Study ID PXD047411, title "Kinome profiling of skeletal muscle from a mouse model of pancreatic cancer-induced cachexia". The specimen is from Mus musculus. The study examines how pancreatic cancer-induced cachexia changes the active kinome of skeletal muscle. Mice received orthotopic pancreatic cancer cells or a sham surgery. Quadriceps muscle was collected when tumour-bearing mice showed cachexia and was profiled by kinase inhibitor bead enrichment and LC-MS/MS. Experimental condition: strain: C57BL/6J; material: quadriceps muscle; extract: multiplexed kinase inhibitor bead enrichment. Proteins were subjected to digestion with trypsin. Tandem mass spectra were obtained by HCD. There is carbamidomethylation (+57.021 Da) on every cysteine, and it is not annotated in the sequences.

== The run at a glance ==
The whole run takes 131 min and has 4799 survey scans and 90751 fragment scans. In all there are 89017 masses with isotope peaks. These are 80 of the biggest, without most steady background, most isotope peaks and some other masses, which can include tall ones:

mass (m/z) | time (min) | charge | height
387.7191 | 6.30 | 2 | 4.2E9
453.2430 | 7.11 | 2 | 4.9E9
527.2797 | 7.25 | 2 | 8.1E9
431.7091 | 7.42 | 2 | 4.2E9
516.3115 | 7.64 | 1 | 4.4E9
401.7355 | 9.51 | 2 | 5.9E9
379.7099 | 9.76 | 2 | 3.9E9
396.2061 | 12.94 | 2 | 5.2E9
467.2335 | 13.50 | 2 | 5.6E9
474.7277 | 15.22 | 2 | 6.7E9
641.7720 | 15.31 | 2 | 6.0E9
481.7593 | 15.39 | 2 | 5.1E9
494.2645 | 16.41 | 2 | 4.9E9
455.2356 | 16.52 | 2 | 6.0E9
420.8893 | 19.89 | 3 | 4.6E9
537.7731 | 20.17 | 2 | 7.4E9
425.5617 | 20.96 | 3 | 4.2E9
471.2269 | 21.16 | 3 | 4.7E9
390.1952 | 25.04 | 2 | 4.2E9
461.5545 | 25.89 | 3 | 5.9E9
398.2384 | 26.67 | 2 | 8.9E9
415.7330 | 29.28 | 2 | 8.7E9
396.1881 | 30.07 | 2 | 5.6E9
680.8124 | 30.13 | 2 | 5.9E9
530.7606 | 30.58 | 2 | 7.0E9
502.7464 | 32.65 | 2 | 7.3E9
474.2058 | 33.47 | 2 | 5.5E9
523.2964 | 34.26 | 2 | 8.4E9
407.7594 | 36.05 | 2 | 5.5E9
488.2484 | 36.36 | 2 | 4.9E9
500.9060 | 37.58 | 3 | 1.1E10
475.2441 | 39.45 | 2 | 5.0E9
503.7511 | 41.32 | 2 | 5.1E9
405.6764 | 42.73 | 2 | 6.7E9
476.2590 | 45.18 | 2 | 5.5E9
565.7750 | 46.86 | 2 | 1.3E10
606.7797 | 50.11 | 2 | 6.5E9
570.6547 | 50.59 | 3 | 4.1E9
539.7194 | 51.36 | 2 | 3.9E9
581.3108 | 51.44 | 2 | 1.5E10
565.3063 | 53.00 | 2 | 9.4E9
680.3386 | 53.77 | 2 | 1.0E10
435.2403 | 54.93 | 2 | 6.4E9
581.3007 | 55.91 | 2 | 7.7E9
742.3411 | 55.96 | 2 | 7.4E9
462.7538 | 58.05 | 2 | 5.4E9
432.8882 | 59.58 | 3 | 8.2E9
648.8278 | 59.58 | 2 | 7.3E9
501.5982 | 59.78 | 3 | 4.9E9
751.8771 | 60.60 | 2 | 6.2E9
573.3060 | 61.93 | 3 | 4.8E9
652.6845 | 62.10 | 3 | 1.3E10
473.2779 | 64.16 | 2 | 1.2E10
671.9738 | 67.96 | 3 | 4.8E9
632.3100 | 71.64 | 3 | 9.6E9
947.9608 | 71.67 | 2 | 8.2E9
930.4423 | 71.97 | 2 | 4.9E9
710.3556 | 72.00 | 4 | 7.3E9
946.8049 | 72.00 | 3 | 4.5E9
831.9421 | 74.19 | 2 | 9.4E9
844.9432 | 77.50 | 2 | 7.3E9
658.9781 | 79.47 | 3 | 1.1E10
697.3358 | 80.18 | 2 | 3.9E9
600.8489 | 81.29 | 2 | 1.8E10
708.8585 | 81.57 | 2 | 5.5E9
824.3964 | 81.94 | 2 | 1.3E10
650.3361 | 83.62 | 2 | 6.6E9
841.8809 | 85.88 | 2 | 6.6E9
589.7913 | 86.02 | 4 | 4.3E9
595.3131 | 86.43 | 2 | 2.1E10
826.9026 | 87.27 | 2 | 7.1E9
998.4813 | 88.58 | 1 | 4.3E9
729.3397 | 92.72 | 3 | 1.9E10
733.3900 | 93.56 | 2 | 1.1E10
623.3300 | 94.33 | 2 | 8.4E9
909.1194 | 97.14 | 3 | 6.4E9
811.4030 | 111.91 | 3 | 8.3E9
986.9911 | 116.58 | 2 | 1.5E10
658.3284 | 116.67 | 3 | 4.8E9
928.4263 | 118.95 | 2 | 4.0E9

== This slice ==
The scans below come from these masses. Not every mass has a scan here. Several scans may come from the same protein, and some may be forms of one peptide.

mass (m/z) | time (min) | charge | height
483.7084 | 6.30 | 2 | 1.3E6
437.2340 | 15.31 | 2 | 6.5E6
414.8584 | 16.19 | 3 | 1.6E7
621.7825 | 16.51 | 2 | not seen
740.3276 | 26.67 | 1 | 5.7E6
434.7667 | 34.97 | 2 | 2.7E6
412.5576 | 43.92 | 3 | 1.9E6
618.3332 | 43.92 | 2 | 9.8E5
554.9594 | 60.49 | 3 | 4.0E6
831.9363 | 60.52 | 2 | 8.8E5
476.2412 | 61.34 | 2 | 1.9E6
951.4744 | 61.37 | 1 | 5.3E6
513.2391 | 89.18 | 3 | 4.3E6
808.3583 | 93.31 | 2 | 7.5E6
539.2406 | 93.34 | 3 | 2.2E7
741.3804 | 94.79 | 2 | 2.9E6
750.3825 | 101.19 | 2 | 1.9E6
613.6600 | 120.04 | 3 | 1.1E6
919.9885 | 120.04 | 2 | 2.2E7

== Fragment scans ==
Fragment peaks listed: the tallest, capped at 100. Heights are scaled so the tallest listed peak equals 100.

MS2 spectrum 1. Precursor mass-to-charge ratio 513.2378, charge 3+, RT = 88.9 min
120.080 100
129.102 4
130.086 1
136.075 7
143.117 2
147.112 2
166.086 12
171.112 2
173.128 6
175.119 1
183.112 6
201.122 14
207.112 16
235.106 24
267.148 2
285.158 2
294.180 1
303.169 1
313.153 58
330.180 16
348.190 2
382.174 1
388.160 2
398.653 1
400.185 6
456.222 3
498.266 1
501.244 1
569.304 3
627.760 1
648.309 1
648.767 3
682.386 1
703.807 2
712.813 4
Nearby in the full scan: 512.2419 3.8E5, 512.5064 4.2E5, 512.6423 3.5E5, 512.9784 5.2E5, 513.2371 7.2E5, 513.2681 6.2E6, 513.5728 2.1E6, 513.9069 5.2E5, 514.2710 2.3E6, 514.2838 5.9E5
First choice: LGLTEEDSVYVFK and a calcium ion in place of two protons (+37.947 Da), position not fixed by the fragments 0.40; else something else 0.60
Fragment annotation: 120.080 (imm F); 129.102 (y1-H2O); 130.086 (y1-NH3); 136.075 (imm Y); 143.117 (a2); 147.112 (y1); 171.112 (b2); 294.180 (y2); 627.760 (y10 2+); 703.807 (y12-H2O 2+); 712.813 (y12 2+)

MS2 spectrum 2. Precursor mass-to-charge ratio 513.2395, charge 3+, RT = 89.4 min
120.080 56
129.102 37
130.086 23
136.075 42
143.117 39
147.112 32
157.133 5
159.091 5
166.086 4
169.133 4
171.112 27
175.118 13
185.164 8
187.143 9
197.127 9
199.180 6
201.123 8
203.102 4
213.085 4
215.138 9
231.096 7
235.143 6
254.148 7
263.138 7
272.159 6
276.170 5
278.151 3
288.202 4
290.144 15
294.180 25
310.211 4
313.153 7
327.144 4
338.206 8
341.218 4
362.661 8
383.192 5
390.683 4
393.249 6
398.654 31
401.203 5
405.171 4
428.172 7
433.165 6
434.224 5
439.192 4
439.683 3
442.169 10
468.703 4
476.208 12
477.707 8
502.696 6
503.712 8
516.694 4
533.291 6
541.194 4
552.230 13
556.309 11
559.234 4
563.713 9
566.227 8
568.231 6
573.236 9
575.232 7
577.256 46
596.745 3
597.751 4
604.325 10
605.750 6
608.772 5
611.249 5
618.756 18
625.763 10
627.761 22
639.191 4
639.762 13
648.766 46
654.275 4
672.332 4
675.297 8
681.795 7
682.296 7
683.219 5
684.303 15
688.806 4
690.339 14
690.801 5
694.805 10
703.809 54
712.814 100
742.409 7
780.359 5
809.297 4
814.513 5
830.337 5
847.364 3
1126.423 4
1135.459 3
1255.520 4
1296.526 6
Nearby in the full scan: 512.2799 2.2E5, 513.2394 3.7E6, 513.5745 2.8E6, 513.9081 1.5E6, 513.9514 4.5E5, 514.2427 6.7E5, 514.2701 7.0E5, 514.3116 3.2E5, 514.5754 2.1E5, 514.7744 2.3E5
First choice: LGLTEEDSVYVFK, carrying a calcium ion in place of two protons (+37.947 Da) at an undetermined site 0.90
Fragment annotation: 120.080 (imm F); 129.102 (y1-H2O); 130.086 (y1-NH3); 136.075 (imm Y); 143.117 (a2); 147.112 (y1); 171.112 (b2); 187.143 (LT-CO internal); 197.127 (y3 2+); 215.138 (LT internal); 235.143 (VY-CO internal); 254.148 (GLT-H2O internal); 263.138 (VY internal); 272.159 (GLT internal); 276.170 (y2-H2O); 294.180 (y2); 393.249 (y3); 552.230 (b5); 556.309 (y4); 568.231 (y9-H2O 2+); 618.756 (y10-H2O 2+); 627.761 (y10 2+); 675.297 (y11-H2O 2+); 684.303 (y11 2+); 703.809 (y12-H2O 2+); 712.814 (y12 2+); 742.409 (y6); 1135.459 (y9-H2O)

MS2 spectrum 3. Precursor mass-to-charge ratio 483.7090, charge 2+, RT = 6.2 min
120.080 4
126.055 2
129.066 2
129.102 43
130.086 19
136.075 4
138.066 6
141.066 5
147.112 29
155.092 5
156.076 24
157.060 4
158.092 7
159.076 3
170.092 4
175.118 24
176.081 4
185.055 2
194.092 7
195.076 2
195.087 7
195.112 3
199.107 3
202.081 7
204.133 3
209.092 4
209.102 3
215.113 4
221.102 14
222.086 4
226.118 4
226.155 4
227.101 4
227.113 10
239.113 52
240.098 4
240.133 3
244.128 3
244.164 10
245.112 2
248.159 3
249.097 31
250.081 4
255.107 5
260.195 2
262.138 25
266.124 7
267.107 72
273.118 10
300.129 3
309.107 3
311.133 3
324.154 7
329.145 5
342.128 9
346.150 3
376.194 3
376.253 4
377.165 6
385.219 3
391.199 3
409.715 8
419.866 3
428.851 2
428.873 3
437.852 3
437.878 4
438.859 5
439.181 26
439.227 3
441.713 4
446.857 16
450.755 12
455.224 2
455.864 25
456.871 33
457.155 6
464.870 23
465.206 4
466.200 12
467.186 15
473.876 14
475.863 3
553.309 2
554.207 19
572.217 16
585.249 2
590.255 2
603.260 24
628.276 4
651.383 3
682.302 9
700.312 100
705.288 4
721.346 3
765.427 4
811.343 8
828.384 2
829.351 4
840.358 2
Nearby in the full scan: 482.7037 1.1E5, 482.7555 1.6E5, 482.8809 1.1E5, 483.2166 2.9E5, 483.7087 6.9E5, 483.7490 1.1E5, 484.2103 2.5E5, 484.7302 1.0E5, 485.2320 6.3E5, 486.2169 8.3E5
First choice: HEPPEDDK 0.99
Fragment annotation: 129.102 (y1-H2O); 130.086 (y1-NH3); 147.112 (y1); 239.113 (a2); 244.128 (y2-H2O); 245.112 (y2-NH3); 249.097 (b2-H2O); 262.138 (y2); 267.107 (b2); 324.154 (EPP internal); 342.128 (PED internal); 346.150 (b3-H2O); 377.165 (y3); 439.181 (PPED internal); 457.155 (PEDD internal); 554.207 (PPEDD internal); 585.249 (y5-H2O); 590.255 (b5); 603.260 (y5); 682.302 (y6-H2O); 700.312 (y6); 705.288 (b6); 811.343 (y7-H2O); 829.351 (y7)

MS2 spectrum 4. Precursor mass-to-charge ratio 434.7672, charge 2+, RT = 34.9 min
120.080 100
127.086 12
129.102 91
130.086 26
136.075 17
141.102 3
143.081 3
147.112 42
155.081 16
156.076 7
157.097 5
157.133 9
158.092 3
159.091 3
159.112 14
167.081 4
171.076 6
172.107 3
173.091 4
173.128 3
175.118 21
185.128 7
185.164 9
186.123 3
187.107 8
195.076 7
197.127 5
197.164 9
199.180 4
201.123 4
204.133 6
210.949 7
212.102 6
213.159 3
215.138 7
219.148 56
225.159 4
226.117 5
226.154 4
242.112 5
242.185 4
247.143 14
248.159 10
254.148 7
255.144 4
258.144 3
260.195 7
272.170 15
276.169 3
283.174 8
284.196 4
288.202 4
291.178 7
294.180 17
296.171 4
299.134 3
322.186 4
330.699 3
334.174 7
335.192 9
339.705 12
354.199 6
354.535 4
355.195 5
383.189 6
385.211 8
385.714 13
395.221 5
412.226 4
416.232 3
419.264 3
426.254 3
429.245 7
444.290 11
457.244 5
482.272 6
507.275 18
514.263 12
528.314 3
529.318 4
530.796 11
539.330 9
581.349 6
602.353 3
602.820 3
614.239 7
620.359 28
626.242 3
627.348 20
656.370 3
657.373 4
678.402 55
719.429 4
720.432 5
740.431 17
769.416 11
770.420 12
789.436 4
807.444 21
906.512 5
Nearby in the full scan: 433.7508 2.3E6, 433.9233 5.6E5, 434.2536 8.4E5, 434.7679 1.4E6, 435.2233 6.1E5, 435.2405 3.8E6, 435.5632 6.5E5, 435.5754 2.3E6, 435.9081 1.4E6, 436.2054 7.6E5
First choice: KLIGYFK 0.99
Fragment annotation: 120.080 (imm F); 129.102 (y1-H2O); 130.086 (y1-NH3); 136.075 (imm Y); 147.112 (y1); 225.159 (b2-NH3); 242.185 (b2); 276.169 (y2-H2O); 284.196 (LIG internal); 294.180 (y2); 334.174 (IGY internal); 426.254 (precursor-NH3 2+); 457.244 (y3); 514.263 (y4); 627.348 (y5); 740.431 (y6)

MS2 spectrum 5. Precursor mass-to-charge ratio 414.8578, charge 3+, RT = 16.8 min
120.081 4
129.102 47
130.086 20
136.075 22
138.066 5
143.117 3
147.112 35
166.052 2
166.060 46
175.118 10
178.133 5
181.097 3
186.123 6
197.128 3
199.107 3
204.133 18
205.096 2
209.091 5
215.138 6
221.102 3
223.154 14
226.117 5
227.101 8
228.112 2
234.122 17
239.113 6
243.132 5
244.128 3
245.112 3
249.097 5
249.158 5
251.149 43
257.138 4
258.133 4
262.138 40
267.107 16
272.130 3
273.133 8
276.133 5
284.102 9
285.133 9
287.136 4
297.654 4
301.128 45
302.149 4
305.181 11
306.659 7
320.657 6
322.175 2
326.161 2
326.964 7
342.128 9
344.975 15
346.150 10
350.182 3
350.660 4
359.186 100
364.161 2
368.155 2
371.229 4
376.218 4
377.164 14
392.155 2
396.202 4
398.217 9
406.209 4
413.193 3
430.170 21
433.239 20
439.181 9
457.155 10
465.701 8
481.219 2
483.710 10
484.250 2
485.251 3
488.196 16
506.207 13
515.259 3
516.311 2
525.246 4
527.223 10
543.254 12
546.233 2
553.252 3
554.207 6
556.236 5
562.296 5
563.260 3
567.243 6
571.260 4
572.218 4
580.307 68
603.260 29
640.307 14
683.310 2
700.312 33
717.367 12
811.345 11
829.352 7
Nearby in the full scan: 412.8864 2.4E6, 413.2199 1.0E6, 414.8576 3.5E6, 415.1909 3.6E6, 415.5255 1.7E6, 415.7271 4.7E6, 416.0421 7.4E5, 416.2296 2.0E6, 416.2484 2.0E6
Relative to scan 3, the neutral mass is about 276.15 Da heavier. The peaks in common include that scan's y1, y2, y3, y5, y6 and y7. Moved by the same mass: that scan's b2 to 543.254 (b4 here).
First choice: LYHEPPEDDK 0.99
Fragment annotation: 129.102 (y1-H2O); 130.086 (y1-NH3); 136.075 (imm Y); 147.112 (y1); 244.128 (y2-H2O); 245.112 (y2-NH3); 249.158 (a2); 262.138 (y2); 272.130 (b4 2+); 320.657 (b5 2+); 342.128 (PED internal); 346.150 (HEP-H2O internal); 350.660 (y6 2+); 364.161 (HEP internal); 377.164 (y3); 396.202 (b3-H2O); 430.170 (YHE internal); 439.181 (PPED internal); 457.155 (PEDD internal); 483.710 (y8 2+); 488.196 (y4-H2O); 506.207 (y4); 515.259 (a4); 525.246 (b4-H2O); 527.223 (YHEP internal); 543.254 (b4); 554.207 (PPEDD internal); 556.236 (y9-H2O 2+); 603.260 (y5); 640.307 (b5); 700.312 (y6); 811.345 (y7-H2O); 829.352 (y7)

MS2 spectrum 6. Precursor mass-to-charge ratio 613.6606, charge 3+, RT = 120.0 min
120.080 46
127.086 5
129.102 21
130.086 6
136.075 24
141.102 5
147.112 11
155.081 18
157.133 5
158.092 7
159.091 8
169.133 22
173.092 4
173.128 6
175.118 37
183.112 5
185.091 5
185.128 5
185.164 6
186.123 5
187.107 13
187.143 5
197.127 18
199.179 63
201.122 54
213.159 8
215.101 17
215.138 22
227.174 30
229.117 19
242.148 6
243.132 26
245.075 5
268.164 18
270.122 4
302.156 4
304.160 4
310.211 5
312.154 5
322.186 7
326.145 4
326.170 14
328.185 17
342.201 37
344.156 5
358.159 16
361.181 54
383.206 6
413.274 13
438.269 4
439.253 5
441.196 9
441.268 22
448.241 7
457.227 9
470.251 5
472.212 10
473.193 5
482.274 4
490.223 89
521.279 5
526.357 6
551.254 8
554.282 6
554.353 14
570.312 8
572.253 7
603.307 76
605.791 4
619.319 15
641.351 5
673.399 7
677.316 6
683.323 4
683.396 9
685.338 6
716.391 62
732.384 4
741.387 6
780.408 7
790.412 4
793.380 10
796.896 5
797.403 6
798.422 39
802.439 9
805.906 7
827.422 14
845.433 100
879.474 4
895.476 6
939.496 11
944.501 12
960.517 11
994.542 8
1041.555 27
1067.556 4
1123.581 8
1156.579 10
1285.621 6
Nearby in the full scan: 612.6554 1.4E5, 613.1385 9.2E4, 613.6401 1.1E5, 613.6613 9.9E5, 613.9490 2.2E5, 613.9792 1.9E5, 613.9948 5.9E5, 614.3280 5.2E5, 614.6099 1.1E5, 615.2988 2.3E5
First choice: LLDVLEDPVELIEGER 0.99
Fragment annotation: 158.092 (y1-NH3); 169.133 (PV-CO internal); 175.118 (y1); 185.164 (VL-CO internal); 187.107 (DV-CO internal); 197.127 (PV internal); 199.179 (a2); 201.122 (LD-CO internal); 213.159 (VL internal); 215.101 (DV internal); 215.138 (LE-CO internal); 227.174 (b2); 229.117 (LD internal); 243.132 (LE internal); 245.075 (ED internal); 302.156 (y5 2+); 304.160 (y2); 312.154 (DPV internal); 326.170 (PVE internal); 328.185 (LDV internal); 342.201 (b3); 344.156 (y3-NH3); 358.159 (LED internal); 361.181 (y3); 413.274 (a4); 439.253 (PVEL internal); 441.196 (EDPV internal); 441.268 (b4); 457.227 (DVLE internal); 472.212 (y4-H2O); 473.193 (y4-NH3); 490.223 (y4); 521.279 (y9 2+); 526.357 (a5); 554.353 (b5); 603.307 (y5); 683.396 (b6); 716.391 (y6); 780.408 (b7-H2O); 798.422 (b7); 827.422 (y7-H2O); 845.433 (y7); 895.476 (b8); 944.501 (y8); 994.542 (b9); 1041.555 (y9); 1123.581 (b10); 1156.579 (y10); 1285.621 (y11)

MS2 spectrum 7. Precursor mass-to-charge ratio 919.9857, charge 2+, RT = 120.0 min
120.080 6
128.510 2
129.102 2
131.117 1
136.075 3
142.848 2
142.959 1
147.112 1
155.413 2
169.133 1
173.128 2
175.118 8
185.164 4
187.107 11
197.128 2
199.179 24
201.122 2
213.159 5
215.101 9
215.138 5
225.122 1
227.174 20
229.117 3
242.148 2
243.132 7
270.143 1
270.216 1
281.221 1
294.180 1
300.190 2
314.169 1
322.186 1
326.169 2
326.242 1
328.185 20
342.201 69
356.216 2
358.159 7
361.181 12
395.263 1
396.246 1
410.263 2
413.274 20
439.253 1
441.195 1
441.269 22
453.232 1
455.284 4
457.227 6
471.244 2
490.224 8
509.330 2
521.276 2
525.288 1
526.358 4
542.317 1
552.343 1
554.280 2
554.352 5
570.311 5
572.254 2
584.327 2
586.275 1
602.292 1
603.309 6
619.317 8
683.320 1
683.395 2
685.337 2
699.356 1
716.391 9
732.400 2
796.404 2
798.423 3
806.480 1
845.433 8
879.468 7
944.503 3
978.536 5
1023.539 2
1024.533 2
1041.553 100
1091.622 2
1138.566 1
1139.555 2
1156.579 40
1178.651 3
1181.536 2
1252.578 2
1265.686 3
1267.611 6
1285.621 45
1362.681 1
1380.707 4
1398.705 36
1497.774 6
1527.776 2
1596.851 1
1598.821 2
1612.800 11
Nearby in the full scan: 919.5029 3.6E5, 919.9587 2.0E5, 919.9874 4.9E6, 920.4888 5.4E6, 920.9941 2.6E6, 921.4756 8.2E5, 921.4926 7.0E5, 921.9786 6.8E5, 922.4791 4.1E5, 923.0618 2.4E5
Same neutral mass as scan 6, in a different charge state and at about the same time. The peaks in common include that scan's y5, y6, y7, y8, y9, y9 2+, y10 and y11.
First choice: LLDVLEDPVELIEGER 0.99
Fragment annotation: 169.133 (PV-CO internal); 175.118 (y1); 185.164 (VL-CO internal); 187.107 (DV-CO internal); 197.128 (PV internal); 199.179 (a2); 201.122 (LD-CO internal); 213.159 (VL internal); 215.101 (DV internal); 215.138 (LE-CO internal); 225.122 (LE-H2O internal); 227.174 (b2); 229.117 (LD internal); 243.132 (LE internal); 326.169 (PVE internal); 328.185 (LDV internal); 342.201 (b3); 356.216 (ELI internal); 358.159 (LED internal); 361.181 (y3); 413.274 (a4); 439.253 (PVEL internal); 441.195 (EDPV internal); 441.269 (b4); 455.284 (VELI internal); 457.227 (DVLE internal); 490.224 (y4); 521.276 (y9 2+); 526.358 (a5); 554.352 (b5); 586.275 (y5-NH3); 603.309 (y5); 683.395 (b6); 716.391 (y6); 798.423 (b7); 845.433 (y7); 944.503 (y8); 1023.539 (y9-H2O); 1024.533 (y9-NH3); 1041.553 (y9); 1138.566 (y10-H2O); 1139.555 (y10-NH3); 1156.579 (y10); 1267.611 (y11-H2O); 1285.621 (y11); 1398.705 (y12); 1497.774 (y13); 1612.800 (y14)

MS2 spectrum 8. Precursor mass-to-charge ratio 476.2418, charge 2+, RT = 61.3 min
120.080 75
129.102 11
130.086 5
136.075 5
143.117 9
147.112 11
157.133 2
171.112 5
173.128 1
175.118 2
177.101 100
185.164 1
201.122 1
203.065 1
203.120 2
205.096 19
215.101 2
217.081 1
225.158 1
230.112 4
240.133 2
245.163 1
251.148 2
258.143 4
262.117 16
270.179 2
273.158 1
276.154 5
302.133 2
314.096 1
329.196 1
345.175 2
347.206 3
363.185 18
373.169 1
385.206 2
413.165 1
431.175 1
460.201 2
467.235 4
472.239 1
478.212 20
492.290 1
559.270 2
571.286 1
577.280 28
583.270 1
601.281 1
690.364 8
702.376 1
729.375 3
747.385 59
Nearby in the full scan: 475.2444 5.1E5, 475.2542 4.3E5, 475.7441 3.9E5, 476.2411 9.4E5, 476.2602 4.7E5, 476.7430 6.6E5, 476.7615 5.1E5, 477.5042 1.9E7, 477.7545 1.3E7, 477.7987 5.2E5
First choice: GFGLVDSEK 0.99
Fragment annotation: 120.080 (imm F); 129.102 (y1-H2O); 130.086 (y1-NH3); 143.117 (GL-CO internal); 147.112 (y1); 171.112 (GL internal); 177.101 (a2); 203.065 (DS internal); 205.096 (b2); 215.101 (VD internal); 217.081 (SE internal); 258.143 (y2-H2O); 262.117 (b3); 270.179 (GLV internal); 276.154 (y2); 302.133 (VDS internal); 345.175 (y3-H2O); 363.185 (y3); 385.206 (GLVD internal); 431.175 (VDSE internal); 460.201 (y4-H2O); 467.235 (precursor-H2O 2+); 478.212 (y4); 559.270 (y5-H2O); 571.286 (b6-H2O); 577.280 (y5); 690.364 (y6); 729.375 (y7-H2O); 747.385 (y7)

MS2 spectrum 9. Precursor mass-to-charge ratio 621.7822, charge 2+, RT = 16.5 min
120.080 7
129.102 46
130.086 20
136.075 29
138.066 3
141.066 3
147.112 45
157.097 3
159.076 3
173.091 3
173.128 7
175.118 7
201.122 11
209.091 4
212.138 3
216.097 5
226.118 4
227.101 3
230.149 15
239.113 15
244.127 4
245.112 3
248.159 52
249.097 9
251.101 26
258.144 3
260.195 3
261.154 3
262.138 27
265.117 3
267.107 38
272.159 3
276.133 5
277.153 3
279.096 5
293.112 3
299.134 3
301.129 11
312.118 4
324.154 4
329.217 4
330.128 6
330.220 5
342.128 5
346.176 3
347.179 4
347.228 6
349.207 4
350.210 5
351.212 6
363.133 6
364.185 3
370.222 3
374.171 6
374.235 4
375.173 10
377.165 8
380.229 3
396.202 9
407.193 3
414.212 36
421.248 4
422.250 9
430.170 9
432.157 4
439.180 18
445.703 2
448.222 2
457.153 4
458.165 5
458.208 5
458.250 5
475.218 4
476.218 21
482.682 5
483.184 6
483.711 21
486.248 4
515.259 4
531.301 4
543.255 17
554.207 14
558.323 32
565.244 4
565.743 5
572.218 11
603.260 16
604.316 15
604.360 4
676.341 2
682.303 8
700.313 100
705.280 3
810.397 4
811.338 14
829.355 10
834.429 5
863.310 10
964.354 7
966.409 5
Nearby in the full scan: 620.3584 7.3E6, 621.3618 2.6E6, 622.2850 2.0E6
The same neutral mass as scan 5, in a different charge state and at about the same time. The peaks in common include that scan's b4, y1, y2, y3, y5, y6, y7 and y8 2+.
First choice: LYHEPPEDDK 0.99
Fragment annotation: 129.102 (y1-H2O); 130.086 (y1-NH3); 136.075 (imm Y); 147.112 (y1); 244.127 (y2-H2O); 245.112 (y2-NH3); 262.138 (y2); 277.153 (b2); 324.154 (EPP internal); 342.128 (PED internal); 377.165 (y3); 396.202 (b3-H2O); 414.212 (b3); 430.170 (YHE internal); 439.180 (PPED internal); 457.153 (PEDD internal); 483.711 (y8 2+); 515.259 (a4); 543.255 (b4); 554.207 (PPEDD internal); 565.244 (y9 2+); 565.743 (y9 2+ isotope); 603.260 (y5); 682.303 (y6-H2O); 700.313 (y6); 811.338 (y7-H2O); 829.355 (y7); 966.409 (y8)

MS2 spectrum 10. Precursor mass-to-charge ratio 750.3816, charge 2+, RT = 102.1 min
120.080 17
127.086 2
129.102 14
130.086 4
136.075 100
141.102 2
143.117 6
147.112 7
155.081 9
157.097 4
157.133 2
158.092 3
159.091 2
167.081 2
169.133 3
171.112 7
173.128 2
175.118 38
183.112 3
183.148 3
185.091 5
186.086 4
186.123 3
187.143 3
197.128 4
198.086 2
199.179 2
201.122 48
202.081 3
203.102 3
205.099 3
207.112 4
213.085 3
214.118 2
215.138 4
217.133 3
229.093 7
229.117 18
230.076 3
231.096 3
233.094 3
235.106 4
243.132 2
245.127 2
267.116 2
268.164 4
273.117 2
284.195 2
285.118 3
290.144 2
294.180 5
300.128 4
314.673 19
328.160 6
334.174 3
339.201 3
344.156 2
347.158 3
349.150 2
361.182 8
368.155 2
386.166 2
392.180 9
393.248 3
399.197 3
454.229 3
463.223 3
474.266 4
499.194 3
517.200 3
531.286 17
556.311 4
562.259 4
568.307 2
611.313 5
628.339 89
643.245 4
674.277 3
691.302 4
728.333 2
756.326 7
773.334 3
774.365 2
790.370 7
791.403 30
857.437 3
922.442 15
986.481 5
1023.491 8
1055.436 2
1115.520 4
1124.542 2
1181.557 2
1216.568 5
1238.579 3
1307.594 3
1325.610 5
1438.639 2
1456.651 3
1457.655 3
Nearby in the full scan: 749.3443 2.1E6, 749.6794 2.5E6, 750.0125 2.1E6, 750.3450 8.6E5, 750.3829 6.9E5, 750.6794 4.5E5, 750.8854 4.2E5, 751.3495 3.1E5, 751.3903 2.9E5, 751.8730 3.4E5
Relative to scan 2, this peptide measures about 37.95 Da lighter. Shared peaks include scan 2's b2, y1, y2, y3 and y4.
First choice: LGLTEEDSVYVFK 0.99
Fragment annotation: 120.080 (imm F); 129.102 (y1-H2O); 130.086 (y1-NH3); 136.075 (imm Y); 143.117 (a2); 147.112 (y1); 171.112 (b2); 284.195 (b3); 294.180 (y2); 393.248 (y3); 556.311 (y4); 857.437 (y7); 986.481 (y8); 1115.520 (y9); 1216.568 (y10)

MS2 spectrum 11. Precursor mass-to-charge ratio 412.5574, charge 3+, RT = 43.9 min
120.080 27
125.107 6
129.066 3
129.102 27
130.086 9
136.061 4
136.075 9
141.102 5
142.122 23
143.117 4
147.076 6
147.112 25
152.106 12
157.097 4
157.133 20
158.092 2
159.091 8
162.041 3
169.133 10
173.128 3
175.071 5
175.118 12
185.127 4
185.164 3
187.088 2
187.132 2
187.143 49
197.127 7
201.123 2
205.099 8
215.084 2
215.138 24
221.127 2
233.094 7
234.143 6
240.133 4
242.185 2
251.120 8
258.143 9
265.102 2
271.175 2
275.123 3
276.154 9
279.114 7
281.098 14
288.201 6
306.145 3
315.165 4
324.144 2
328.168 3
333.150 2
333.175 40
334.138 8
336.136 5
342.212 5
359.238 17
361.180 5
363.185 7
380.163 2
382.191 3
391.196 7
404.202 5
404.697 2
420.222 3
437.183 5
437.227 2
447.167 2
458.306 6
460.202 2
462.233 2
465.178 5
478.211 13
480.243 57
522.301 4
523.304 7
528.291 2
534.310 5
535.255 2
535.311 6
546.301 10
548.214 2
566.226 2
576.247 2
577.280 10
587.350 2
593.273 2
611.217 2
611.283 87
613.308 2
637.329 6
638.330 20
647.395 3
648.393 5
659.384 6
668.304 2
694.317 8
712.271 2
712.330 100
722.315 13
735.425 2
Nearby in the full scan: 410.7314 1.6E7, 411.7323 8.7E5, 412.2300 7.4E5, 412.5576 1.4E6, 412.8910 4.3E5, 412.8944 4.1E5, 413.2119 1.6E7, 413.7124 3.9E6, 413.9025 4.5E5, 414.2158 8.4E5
Relative to scan 8, the neutral mass is about 284.18 Da heavier. The peaks in common include scan 8's y1, y2, y3, y4 and y5. Moved by the same mass: scan 8's b3 to 546.301 (b6 here).
First choice: KGVGFGLVDSEK 0.90
Fragment annotation: 120.080 (imm F); 129.102 (y1-H2O); 130.086 (y1-NH3); 147.112 (y1); 258.143 (y2-H2O); 276.154 (y2); 342.212 (b4); 363.185 (y3); 460.202 (y4-H2O); 478.211 (y4); 528.291 (b6-H2O); 546.301 (b6); 577.280 (y5); 659.384 (b7)

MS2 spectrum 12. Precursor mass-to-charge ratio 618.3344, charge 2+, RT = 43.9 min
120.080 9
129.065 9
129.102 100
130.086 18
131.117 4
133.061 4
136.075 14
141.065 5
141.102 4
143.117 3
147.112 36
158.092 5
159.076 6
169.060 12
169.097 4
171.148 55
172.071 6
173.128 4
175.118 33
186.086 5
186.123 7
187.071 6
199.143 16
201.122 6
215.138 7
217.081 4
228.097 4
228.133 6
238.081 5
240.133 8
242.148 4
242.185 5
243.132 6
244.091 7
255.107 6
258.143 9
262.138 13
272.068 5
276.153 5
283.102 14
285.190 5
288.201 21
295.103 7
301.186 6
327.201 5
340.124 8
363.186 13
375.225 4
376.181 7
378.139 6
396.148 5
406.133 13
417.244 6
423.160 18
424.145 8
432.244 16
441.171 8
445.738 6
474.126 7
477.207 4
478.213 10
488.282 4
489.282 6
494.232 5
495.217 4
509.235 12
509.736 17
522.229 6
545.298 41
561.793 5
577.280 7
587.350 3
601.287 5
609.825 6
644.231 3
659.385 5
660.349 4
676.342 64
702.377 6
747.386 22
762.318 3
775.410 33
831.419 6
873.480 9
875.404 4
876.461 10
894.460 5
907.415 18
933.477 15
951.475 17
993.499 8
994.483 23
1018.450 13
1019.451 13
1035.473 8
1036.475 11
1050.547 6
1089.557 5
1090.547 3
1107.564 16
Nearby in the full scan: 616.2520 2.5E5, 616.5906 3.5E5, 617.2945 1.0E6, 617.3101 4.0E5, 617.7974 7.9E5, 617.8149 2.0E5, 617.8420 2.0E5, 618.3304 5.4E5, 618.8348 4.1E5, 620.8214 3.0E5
Same neutral mass as scan 11, at another charge and at about the same time. Recurring here: scan 11's b7, y1, y2, y3, y4 and y5.
First choice: KGVGFGLVDSEK 0.99
Fragment annotation: 120.080 (imm F); 129.102 (y1-H2O); 130.086 (y1-NH3); 147.112 (y1); 169.097 (b2-NH3); 186.123 (b2); 258.143 (y2-H2O); 276.153 (y2); 285.190 (b3); 363.186 (y3); 478.213 (y4); 489.282 (b5); 577.280 (y5); 609.825 (precursor-NH3 2+); 659.385 (b7); 747.386 (y7); 873.480 (b9); 894.460 (y8); 951.475 (y9); 1050.547 (y10); 1089.557 (b11); 1090.547 (y11-NH3); 1107.564 (y11)

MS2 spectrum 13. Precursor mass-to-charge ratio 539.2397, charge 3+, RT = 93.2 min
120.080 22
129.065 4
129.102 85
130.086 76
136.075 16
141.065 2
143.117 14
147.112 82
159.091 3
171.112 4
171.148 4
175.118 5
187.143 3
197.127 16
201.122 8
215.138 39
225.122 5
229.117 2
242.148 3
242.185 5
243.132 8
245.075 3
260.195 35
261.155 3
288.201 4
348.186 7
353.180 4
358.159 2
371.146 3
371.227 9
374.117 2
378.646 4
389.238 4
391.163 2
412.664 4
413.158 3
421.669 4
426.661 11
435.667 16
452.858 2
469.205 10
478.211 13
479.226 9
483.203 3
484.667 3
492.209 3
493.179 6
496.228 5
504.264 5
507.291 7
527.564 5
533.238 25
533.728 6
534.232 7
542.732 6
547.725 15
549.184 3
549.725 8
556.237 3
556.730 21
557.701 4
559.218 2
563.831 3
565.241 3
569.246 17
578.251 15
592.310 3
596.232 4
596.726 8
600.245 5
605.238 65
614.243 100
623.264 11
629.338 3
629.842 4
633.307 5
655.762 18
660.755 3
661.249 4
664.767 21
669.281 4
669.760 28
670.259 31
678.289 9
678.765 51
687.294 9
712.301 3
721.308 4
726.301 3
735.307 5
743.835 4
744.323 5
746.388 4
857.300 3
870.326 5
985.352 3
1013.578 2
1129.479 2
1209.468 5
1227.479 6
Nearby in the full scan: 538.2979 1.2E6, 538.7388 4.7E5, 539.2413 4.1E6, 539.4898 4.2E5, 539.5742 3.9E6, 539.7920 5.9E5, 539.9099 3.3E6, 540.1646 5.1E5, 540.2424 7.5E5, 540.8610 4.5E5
First choice: ELQAFENIEDEIK with a calcium ion in place of two protons (+37.947 Da); the site is not settled 0.90
Fragment annotation: 120.080 (imm F); 129.102 (y1-H2O); 130.086 (y1-NH3); 147.112 (y1); 215.138 (a2); 225.122 (b2-H2O); 242.185 (y2-H2O); 243.132 (b2); 260.195 (y2); 353.180 (b3-H2O); 358.159 (IED internal); 371.227 (y3-H2O); 374.117 (EDE internal); 389.238 (y3); 496.228 (y12 3+); 504.264 (y4); 533.238 (precursor-H2O 3+); 623.264 (y10 2+); 633.307 (y5); 678.289 (y11-H2O 2+); 687.294 (y11 2+); 743.835 (y12 2+); 746.388 (y6); 870.326 (b7); 1209.468 (b10-H2O); 1227.479 (b10)

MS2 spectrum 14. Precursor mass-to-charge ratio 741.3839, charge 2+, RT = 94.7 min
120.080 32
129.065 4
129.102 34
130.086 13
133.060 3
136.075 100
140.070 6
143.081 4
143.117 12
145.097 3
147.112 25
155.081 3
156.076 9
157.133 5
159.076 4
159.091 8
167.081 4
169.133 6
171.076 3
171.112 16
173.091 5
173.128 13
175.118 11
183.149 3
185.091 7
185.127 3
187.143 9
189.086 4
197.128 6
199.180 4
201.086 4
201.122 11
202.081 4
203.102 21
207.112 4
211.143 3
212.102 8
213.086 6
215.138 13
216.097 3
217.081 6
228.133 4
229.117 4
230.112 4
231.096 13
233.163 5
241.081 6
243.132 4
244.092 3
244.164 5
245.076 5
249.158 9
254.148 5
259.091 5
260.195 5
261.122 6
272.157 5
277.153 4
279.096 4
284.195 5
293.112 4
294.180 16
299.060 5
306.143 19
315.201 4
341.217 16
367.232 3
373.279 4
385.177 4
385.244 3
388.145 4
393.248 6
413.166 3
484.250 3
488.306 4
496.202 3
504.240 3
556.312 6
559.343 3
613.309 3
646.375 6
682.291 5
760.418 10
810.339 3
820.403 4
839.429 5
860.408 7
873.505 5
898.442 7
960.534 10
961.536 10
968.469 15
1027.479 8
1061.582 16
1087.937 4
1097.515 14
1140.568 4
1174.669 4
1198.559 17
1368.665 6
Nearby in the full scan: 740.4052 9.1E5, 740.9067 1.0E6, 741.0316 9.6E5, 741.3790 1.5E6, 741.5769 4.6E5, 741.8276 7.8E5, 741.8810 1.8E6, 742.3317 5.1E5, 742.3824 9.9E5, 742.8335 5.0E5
Relative to scan 10, the neutral mass is about 18.00 Da lighter. Shared peaks include scan 10's b2, b3, y1, y2, y3 and y4. Moved by the same mass: that scan's y7 to 839.429, y8 to 968.469, y9 to 1097.515, y10 to 1198.559.
First choice: LGLTEED[Dehydrated]SVYVFK 0.60; else LGLTEEDS[Dehydrated]VYVFK 0.25; else something else 0.15
Positional isomers that this scan does not fully resolve.
Fragment annotation for the leading candidate: 120.080 (imm F); 129.102 (y1-H2O); 130.086 (y1-NH3); 136.075 (imm Y); 143.117 (a2); 147.112 (y1); 171.112 (b2); 254.148 (GLT-H2O internal); 272.157 (GLT internal); 277.153 (y2-NH3); 284.195 (b3); 294.180 (y2); 367.232 (b4-H2O); 385.244 (b4); 393.248 (y3); 413.166 (ED[Dehydrated]SV internal); 556.312 (y4); 839.429 (y7); 968.469 (y8); 1097.515 (y9); 1198.559 (y10); 1368.665 (y12)

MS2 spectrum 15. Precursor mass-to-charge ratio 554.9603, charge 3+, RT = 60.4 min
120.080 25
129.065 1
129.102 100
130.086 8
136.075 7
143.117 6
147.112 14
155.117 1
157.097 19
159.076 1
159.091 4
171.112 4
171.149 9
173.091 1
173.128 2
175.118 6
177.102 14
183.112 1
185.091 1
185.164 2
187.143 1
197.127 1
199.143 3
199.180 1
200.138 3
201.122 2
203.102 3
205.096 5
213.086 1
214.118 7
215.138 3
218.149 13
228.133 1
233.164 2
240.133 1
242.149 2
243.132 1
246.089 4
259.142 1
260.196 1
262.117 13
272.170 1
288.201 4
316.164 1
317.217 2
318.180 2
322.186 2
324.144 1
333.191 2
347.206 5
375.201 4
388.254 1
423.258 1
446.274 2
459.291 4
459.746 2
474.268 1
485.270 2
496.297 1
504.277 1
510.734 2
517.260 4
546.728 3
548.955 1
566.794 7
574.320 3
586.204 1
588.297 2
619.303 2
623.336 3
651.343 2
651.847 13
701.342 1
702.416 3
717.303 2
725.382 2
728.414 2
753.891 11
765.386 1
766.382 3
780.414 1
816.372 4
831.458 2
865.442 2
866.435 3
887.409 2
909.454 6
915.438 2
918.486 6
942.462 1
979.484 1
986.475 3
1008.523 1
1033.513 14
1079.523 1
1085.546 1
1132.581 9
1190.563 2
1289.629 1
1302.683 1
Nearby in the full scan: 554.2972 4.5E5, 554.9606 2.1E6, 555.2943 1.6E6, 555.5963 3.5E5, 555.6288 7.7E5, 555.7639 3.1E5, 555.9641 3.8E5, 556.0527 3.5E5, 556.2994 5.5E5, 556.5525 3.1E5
First choice: GVGFGLVDSEKDAAVAK 0.99
Fragment annotation: 120.080 (imm F); 129.102 (a2); 130.086 (y1-NH3); 143.117 (GL-CO internal); 147.112 (y1); 157.097 (b2); 171.112 (GL internal); 177.102 (GF-CO internal); 200.138 (y2-H2O); 201.122 (y2-NH3); 205.096 (GF internal); 214.118 (b3); 218.149 (y2); 242.149 (AAV internal); 262.117 (GFG internal); 317.217 (y3); 318.180 (FGL internal); 375.201 (GFGL internal); 388.254 (y4); 459.291 (y5); 459.746 (y9 2+); 517.260 (y10 2+); 548.955 (precursor-H2O 3+); 566.794 (y11 2+); 574.320 (y6); 623.336 (y12 2+); 651.847 (y13 2+); 702.416 (y7); 725.382 (y14 2+); 753.891 (y15 2+); 831.458 (y8); 918.486 (y9); 1033.513 (y10); 1132.581 (y11); 1302.683 (y13)
Likely interfering peptide: VVEDIEYLK/2 at m/z 554.30, with 199.143 (b2); 260.196 (y2); 423.258 (y3); 780.414 (y6); 909.454 (y7); 1008.523 (y8)

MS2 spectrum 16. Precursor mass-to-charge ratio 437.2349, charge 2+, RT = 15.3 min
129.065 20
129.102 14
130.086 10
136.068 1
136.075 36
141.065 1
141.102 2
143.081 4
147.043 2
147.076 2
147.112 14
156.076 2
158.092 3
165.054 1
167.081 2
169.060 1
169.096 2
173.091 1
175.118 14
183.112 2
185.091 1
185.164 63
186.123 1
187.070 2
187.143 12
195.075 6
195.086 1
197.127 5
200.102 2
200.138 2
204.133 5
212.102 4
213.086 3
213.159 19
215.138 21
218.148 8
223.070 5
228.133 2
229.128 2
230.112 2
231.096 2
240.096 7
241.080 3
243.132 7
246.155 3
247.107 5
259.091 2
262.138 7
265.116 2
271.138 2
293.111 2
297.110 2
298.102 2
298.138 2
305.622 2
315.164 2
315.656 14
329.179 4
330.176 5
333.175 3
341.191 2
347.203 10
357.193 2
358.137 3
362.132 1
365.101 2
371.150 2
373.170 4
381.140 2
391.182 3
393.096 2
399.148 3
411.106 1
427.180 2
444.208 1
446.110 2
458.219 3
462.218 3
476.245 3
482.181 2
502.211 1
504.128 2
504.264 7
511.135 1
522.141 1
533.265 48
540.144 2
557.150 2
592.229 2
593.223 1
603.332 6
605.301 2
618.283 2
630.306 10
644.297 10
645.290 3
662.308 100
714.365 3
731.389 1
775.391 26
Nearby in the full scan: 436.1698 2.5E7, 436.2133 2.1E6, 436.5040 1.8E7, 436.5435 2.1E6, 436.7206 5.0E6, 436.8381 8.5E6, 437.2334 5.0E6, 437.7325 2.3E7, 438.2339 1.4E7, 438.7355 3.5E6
First choice: AAQVLEDK 0.90
Fragment annotation: 129.102 (y1-H2O); 130.086 (y1-NH3); 143.081 (b2); 147.112 (y1); 262.138 (y2); 271.138 (b3); 357.193 (y6-H2O 2+); 373.170 (y3-H2O); 391.182 (y3); 504.264 (y4); 603.332 (y5); 714.365 (y6-NH3); 731.389 (y6)

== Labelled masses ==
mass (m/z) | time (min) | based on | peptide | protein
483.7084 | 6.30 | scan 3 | HEPPEDDK | Casq1
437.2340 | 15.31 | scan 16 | AAQVLEDK | Casq1
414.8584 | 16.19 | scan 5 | LYHEPPEDDK | Casq1
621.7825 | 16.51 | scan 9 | LYHEPPEDDK | Casq1
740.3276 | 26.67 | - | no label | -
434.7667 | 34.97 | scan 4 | KLIGYFK | Casq1
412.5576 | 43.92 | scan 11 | KGVGFGLVDSEK | Casq1
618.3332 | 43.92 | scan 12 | KGVGFGLVDSEK | Casq1
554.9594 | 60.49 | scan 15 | GVGFGLVDSEKDAAVAK | Casq1
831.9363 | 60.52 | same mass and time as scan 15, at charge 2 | GVGFGLVDSEKDAAVAK | Casq1
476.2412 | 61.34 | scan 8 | GFGLVDSEK | Casq1
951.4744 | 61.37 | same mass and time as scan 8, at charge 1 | GFGLVDSEK | Casq1
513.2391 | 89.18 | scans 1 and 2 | LGLTEEDSVYVFK and a calcium ion in place of two protons (+37.947 Da), position not fixed by the fragments | Casq1
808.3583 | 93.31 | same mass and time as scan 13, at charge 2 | ELQAFENIEDEIK plus a calcium ion in place of two protons (+37.947 Da), site not determined | Casq1
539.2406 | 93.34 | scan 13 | ELQAFENIEDEIK with a calcium ion in place of two protons (+37.947 Da); the site is not settled | Casq1
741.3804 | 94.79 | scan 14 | LGLTEED[Dehydrated]SVYVFK (site uncertain) | Casq1
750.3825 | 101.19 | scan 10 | LGLTEEDSVYVFK | Casq1
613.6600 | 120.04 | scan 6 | LLDVLEDPVELIEGER | Casq1
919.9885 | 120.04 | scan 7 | LLDVLEDPVELIEGER | Casq1

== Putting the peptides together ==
- Scans 2, 3, 4, 5, 6, 7, 8, 9, 10, 11, 12, 13, 14, 15 and 16: 10 peptides of Calsequestrin-1 (Casq1, O09165). These scans cover residues 70-79, 95-119, 121-133 and 153-187 of its 405 residues. Scan 1 may belong here too.